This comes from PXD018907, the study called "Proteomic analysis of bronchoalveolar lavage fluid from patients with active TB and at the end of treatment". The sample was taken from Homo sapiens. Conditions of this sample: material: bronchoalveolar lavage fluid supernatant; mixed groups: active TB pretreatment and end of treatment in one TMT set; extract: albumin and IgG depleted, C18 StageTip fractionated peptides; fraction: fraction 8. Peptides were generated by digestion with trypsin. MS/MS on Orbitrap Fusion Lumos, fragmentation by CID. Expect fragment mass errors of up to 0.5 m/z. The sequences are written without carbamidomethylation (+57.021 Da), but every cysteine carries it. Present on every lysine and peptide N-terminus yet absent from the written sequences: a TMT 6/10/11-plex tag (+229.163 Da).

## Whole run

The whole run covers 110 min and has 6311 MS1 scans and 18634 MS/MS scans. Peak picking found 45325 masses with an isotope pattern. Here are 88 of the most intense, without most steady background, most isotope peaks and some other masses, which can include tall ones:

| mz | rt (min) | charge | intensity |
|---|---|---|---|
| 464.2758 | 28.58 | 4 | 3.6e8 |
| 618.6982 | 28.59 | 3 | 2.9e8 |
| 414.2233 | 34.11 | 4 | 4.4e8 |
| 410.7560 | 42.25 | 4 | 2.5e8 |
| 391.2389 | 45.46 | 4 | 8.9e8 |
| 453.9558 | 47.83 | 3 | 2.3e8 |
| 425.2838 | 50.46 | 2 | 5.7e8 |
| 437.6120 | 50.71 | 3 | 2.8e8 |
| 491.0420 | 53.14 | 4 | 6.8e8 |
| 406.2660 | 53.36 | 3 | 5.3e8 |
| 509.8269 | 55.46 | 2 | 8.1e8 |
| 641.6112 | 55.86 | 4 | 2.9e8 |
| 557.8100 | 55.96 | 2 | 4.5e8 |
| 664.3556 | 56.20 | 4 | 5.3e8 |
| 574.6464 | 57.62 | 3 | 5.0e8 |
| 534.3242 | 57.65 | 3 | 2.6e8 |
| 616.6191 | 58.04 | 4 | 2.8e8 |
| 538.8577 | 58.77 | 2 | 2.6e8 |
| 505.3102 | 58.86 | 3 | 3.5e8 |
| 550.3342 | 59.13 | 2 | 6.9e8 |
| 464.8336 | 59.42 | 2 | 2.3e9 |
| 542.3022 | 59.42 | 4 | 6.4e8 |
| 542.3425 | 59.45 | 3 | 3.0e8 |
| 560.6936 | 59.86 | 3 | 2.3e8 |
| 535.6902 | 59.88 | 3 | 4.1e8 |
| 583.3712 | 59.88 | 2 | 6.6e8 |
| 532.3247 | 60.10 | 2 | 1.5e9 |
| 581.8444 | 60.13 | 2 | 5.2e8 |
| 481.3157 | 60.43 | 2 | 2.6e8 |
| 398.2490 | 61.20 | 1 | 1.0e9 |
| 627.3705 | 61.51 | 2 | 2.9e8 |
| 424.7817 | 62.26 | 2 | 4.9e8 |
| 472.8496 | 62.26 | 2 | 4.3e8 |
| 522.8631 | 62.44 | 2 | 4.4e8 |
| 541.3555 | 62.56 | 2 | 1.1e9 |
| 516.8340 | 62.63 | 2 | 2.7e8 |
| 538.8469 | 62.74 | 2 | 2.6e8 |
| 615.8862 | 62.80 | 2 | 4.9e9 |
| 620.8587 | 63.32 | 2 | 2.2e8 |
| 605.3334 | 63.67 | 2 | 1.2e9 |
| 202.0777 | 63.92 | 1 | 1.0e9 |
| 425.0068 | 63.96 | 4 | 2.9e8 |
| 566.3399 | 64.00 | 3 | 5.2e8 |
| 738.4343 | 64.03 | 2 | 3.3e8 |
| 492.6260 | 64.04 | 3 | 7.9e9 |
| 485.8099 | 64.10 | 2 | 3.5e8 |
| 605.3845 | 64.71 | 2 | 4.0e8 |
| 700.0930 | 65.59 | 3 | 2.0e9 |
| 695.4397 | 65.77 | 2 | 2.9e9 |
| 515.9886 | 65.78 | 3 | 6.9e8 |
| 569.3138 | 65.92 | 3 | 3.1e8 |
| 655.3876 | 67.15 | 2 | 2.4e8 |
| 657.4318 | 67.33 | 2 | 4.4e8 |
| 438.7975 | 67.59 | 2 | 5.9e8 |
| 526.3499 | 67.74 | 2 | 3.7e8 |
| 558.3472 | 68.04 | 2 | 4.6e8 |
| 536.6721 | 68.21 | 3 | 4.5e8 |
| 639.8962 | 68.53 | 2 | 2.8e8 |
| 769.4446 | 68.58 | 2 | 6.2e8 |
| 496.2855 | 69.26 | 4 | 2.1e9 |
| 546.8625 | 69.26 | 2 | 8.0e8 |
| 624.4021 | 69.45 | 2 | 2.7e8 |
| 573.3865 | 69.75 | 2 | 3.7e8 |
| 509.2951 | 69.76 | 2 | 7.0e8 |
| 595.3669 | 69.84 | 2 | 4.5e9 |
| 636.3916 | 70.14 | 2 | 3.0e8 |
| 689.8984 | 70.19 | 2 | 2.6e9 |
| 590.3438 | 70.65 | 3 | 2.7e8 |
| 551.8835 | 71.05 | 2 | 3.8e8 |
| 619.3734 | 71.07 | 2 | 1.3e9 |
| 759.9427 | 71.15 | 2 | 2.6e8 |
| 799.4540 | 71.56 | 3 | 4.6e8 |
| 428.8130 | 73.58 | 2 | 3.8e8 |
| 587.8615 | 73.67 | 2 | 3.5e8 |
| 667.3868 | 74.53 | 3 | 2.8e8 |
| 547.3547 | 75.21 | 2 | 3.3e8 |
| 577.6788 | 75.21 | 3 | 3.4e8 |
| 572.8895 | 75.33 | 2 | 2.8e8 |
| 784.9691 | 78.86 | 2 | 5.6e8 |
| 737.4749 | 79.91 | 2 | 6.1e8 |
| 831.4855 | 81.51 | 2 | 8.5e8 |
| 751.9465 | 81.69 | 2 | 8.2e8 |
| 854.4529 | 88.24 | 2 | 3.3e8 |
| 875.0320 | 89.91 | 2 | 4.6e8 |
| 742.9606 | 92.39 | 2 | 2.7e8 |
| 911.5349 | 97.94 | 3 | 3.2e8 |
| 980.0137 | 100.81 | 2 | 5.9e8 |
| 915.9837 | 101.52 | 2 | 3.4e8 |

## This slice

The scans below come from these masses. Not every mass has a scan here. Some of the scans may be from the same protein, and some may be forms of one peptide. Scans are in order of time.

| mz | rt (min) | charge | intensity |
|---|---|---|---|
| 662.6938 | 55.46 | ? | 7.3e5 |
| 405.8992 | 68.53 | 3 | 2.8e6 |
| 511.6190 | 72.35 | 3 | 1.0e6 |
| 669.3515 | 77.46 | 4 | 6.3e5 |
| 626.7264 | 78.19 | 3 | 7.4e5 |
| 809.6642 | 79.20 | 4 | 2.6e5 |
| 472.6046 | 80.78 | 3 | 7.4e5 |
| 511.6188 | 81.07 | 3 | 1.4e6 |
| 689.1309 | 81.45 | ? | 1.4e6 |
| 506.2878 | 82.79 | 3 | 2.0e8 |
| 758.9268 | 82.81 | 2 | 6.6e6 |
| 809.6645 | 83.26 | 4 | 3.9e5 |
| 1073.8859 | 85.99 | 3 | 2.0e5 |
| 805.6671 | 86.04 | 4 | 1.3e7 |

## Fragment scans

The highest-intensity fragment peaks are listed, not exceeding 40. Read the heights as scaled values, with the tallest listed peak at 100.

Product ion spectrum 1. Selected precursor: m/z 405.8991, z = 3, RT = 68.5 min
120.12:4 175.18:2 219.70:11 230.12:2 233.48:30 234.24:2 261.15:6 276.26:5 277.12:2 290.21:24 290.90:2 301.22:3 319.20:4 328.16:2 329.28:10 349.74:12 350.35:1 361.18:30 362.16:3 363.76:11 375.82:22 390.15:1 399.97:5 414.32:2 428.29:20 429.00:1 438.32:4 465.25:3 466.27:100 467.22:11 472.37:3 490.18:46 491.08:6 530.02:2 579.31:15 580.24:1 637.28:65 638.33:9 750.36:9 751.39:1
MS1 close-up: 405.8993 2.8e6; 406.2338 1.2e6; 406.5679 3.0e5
Call: VHLFEWR
ID confidence: 99%
Protein: Alpha-amylase 1A (AMY1A, P0DUB6) (or a close relative)
Peak assignments:
466.27 b2
637.28 y4
490.18 y3
233.48 b2++
361.18 y2
290.21 b3++
375.82 y5++
428.29 b5++
579.31 b3
363.76 b4++
467.22 b2 isotope
329.28 b1
638.33 y4 isotope
750.36 y5
491.08 y3 isotope
399.97 parent-H2O+++
438.32 a2
120.12 immonium F
319.20 y4++
362.16 y2 isotope
301.22 a1
580.24 b3 isotope
751.39 y5 isotope

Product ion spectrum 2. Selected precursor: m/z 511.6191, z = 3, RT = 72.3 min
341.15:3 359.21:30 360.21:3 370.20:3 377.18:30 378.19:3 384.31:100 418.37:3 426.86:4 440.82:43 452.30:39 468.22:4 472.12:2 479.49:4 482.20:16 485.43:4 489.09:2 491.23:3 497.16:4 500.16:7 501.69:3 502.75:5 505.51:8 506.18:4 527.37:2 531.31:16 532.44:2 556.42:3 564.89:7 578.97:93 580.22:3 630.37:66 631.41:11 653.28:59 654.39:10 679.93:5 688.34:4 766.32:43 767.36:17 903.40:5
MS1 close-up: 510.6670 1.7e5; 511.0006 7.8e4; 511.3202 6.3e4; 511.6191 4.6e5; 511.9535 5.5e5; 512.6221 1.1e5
Call: TSIVHLFEW[+15.9949]R
ID confidence: 90%
Protein: Alpha-amylase 1A (AMY1A, P0DUB6) (or a close relative)
Peak assignments:
384.31 b5++
578.97 b8++
630.37 b4
653.28 y4
766.32 y5
440.82 b6++
452.30 y6++
359.21 y2-H2O
377.18 y2
531.31 b3
631.41 b4 isotope
654.39 y4 isotope
679.93 b9++
903.40 y6
506.18 y3
501.69 y7++
378.19 y2 isotope
418.37 b2
532.44 b3 isotope

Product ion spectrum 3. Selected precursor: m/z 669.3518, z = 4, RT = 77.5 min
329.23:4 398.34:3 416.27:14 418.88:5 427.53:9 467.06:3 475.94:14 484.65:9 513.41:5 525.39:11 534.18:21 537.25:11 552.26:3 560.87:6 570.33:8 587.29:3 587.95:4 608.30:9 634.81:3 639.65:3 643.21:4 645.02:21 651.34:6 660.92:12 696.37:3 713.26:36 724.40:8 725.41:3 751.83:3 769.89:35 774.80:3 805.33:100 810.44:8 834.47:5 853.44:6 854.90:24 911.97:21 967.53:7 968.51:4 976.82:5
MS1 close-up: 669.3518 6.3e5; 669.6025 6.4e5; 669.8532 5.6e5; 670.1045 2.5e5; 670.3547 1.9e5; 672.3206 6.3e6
Call: VSPPNENVAIHNPFRPWWER
ID confidence: 99%
Protein: Alpha-amylase 1A (AMY1A, P0DUB6) (or a close relative)
Peak assignments:
805.33 y12++
713.26 y10++
769.89 y11++
854.90 y13++
475.94 y10+++
416.27 b2
537.25 y12+++
608.30 y14+++
427.53 b6++
724.40 b5
967.53 b7
853.44 b6
513.41 b3
968.51 b7 isotope
329.23 b1
725.41 b5 isotope
587.29 y8++
398.34 b2-H2O

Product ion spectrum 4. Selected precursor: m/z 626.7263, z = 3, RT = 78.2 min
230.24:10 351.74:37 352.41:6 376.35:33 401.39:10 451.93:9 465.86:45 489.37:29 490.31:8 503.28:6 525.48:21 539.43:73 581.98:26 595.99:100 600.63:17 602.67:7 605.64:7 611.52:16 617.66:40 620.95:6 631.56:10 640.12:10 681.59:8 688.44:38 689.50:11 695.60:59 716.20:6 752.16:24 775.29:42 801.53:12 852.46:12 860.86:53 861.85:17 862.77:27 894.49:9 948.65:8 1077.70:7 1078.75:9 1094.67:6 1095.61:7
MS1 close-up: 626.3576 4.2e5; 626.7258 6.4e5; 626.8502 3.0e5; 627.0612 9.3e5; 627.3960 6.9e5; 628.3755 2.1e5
Call: KDVEFLAQLK
ID confidence: 99%
Protein: Phosphatidylinositol 5-phosphate 4-kinase type-2 alpha (PIP4K2A, P48426)
Peak assignments:
595.99 b6++
539.43 y7++ or b5++
695.60 b8++
465.86 b4++
688.44 y4
351.74 b2++
376.35 y1
489.37 y2
752.16 b9++
801.53 y5 or b3
689.50 y4 isotope
631.56 b7++
401.39 y5++ or b3++
490.31 y2 isotope
948.65 y6
620.95 parent-H2O+++

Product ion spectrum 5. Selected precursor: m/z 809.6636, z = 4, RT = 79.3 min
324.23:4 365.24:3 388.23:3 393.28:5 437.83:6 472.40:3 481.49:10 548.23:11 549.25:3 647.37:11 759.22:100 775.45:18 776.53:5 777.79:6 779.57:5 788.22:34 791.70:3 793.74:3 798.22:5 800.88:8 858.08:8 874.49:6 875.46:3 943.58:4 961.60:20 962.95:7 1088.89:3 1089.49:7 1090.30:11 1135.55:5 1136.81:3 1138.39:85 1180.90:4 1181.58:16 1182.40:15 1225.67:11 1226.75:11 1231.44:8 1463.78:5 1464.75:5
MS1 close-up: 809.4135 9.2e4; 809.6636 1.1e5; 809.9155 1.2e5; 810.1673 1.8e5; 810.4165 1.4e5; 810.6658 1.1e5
Call: unassigned

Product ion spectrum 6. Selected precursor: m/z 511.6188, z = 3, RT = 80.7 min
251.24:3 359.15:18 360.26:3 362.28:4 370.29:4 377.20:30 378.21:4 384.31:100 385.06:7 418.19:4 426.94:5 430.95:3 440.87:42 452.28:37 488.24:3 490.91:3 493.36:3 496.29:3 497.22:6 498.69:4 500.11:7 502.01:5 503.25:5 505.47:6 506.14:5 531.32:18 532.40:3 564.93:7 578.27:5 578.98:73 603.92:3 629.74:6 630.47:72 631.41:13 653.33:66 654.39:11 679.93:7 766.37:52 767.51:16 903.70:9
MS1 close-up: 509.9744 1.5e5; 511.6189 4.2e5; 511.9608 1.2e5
The same precursor as scan 2, but 8 min later. Shared peaks include that scan's b6++, b8++, b9++, y2, y4, y5, y6++ and y7++.
Call: TSIVHLFEW[+15.9949]R
ID confidence: 90%
Protein: Alpha-amylase 1A (AMY1A, P0DUB6) (or a close relative)
Peak assignments:
578.98 b8++
630.47 b4
653.33 y4
766.37 y5
440.87 b6++
452.28 y6++
377.20 y2
531.32 b3
359.15 y2-H2O
631.41 b4 isotope
654.39 y4 isotope
679.93 b9++
502.01 y7++
378.21 y2 isotope
418.19 b2
488.24 y3-H2O
532.40 b3 isotope

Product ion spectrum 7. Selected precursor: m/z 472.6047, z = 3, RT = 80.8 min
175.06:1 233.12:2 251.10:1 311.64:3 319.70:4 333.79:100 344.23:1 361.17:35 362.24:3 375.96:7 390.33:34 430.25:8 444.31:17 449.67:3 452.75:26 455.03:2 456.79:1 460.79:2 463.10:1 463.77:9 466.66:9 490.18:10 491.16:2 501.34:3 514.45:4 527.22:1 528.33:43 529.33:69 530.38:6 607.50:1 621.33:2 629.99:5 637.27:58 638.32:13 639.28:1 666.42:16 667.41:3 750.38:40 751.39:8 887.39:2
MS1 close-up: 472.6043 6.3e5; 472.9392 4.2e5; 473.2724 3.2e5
Compared with scan 1, the neutral mass is about 200.12 Da heavier. Recurring here: scan 1's y2, y3, y4, y5 and y5++. Moved by the same mass, divided by the ion's charge: that scan's b1 to 529.33 (b3 here), b2 to 666.42 (b4 here), b2++ to 333.79 (b4++ here), b3++ to 390.33 (b5++ here), b4++ to 463.77 (b6++ here).
Call: SIVHLFEWR
ID confidence: 99%
Protein: Alpha-amylase 1A (AMY1A, P0DUB6) (or a close relative)
Peak assignments:
333.79 b4++
529.33 b3
637.27 y4
528.33 b7++
750.38 y5
361.17 y2
390.33 b5++
444.31 y6++
666.42 b4
638.32 y4 isotope
490.18 y3
466.66 parent-H2O+++
463.77 b6++
751.39 y5 isotope
430.25 b2
375.96 y5++
530.38 b3 isotope
362.24 y2 isotope
667.41 b4 isotope
501.34 a3
887.39 y6
491.16 y3 isotope
175.06 y1

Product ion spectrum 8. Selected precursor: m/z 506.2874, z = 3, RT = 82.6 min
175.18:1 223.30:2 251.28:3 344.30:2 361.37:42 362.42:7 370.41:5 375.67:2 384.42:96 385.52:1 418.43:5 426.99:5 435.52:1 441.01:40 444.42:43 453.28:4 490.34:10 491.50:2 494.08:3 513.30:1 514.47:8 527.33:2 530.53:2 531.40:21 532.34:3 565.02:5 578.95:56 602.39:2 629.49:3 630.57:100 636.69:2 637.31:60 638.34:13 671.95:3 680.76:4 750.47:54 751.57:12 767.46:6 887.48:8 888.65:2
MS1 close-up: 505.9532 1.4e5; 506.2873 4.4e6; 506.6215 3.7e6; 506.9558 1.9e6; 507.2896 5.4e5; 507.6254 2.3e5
Relative to scan 6, this peptide measures about 15.99 Da lighter. Recurring here: scan 6's b2, b3, b4, b6++ and b8++. Moved by the same mass, divided by the ion's charge: that scan's b9++ to 671.95, y2 to 361.37, y4 to 637.31, y5 to 750.47, y6++ to 444.42.
Call: TSIVHLFEWR
ID confidence: 99%
Protein: Alpha-amylase 1A (AMY1A, P0DUB6) (or a close relative)
Peak assignments:
630.57 b4
384.42 b5++
637.31 y4
578.95 b8++
750.47 y5
444.42 y6++
361.37 y2
441.01 b6++
531.40 b3
638.34 y4 isotope
751.57 y5 isotope
490.34 y3
514.47 b7++
887.48 y6
362.42 y2 isotope
767.46 b5
418.43 b2
494.08 y7++
532.34 b3 isotope
671.95 b9++
888.65 y6 isotope
491.50 y3 isotope
175.18 y1

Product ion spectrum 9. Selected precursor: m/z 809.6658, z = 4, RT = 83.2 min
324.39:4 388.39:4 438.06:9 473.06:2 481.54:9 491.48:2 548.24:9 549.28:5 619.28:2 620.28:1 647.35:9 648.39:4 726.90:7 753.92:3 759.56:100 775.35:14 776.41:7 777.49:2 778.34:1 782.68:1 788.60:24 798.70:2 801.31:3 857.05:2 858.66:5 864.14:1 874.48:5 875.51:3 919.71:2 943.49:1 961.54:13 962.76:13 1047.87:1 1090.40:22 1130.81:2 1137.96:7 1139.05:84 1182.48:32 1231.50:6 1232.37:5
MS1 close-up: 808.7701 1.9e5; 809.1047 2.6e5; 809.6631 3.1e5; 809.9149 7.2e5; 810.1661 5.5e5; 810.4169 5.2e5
Call: GFGGVQVSPPNENVAIHNPFRPWW[+15.9949]ER
ID confidence: 10%
Close rivals: GFGGVQVSPPNENVAIHNPFRPW[+15.9949]WER, probability 10%
Protein: Alpha-amylase 1A (AMY1A, P0DUB6) (or a close relative), if the peptide is right
Peak assignments, assuming the first:
775.35 b6
961.54 b8
548.24 b4
438.06 b7++
481.54 b8++
647.35 b5
776.41 b6 isotope
726.90 y17+++
1137.96 y18++
874.48 b7
549.28 b4 isotope
648.39 b5 isotope
388.39 b6++
875.51 b7 isotope

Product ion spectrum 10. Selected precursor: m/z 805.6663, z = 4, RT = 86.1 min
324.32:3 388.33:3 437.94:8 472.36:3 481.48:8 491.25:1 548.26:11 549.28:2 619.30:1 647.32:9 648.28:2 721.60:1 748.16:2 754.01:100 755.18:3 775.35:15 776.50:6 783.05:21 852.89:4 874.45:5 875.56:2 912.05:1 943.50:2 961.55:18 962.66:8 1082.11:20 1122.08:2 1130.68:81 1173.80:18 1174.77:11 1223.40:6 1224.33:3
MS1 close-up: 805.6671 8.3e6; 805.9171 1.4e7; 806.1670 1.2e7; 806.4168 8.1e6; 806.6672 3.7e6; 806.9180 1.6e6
Call: GFGGVQVSPPNENVAIHNPFRPWWER
ID confidence: 90%
Protein: Alpha-amylase 1A (AMY1A, P0DUB6) (or a close relative)
Peak assignments:
754.01 y18+++
783.05 y19+++
961.55 b8
1173.80 y19++
775.35 b6
548.26 b4
647.32 b5
962.66 b8 isotope
481.48 b8++
776.50 b6 isotope
1223.40 y20++
874.45 b7
324.32 b5++
388.33 b6++
648.28 b5 isotope
875.56 b7 isotope
549.28 b4 isotope
491.25 b3

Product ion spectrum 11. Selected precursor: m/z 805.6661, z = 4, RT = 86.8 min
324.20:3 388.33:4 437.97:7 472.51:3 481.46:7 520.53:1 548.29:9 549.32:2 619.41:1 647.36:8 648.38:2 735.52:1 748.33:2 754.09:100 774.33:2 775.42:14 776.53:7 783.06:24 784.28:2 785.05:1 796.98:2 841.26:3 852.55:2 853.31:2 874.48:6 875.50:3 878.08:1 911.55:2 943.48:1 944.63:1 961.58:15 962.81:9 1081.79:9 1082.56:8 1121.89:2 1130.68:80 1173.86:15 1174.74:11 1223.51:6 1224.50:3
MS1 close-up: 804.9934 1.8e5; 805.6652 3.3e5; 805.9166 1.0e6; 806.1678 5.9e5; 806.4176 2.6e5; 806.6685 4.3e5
Same precursor as scan 10. The peaks in common include scan 10's b5++, b6, b6++, b7, b8, y18+++, y19++ and y19+++.
Call: GFGGVQVSPPNENVAIHNPFRPWWER
ID confidence: 90%
Protein: Alpha-amylase 1A (AMY1A, P0DUB6) (or a close relative)
Peak assignments:
754.09 y18+++
783.06 y19+++
1173.86 y19++
961.58 b8
775.42 b6
548.29 b4
1081.79 y17++
647.36 b5
776.53 b6 isotope
874.48 b7
388.33 b6++
324.20 b5++
875.50 b7 isotope
648.38 b5 isotope
549.32 b4 isotope

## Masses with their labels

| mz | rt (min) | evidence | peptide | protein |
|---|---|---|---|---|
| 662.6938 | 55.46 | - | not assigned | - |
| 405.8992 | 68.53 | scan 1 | VHLFEWR | AMY1A (or a close relative) |
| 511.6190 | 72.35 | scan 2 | TSIVHLFEW[+15.9949]R | AMY1A (or a close relative) |
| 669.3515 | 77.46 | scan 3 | VSPPNENVAIHNPFRPWWER | AMY1A (or a close relative) |
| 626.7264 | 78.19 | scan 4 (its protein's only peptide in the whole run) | KDVEFLAQLK | PIP4K2A (rests on one peptide) |
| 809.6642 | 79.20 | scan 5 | not assigned | - |
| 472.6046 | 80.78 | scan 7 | SIVHLFEWR | AMY1A (or a close relative) |
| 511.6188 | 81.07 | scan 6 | TSIVHLFEW[+15.9949]R | AMY1A (or a close relative) |
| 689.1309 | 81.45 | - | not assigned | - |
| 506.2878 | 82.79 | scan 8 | TSIVHLFEWR | AMY1A (or a close relative) |
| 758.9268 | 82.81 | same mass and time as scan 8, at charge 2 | TSIVHLFEWR | AMY1A (or a close relative) |
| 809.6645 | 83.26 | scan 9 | GFGGVQVSPPNENVAIHNPFRPWW[+15.9949]ER (only a guess) | AMY1A (or a close relative), if the peptide is right |
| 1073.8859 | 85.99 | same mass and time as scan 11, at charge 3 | GFGGVQVSPPNENVAIHNPFRPWWER | AMY1A (or a close relative) |
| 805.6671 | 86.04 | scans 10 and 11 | GFGGVQVSPPNENVAIHNPFRPWWER | AMY1A (or a close relative) |

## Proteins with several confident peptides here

- Scans 1, 2, 3, 6, 7, 8, 10 and 11: 5 peptides of Alpha-amylase 1A (AMY1A, P0DUB6). These scans cover residues 26-35 and 51-76 of its 511 residues. Each could also come from a close relative. Scan 9 may belong here too.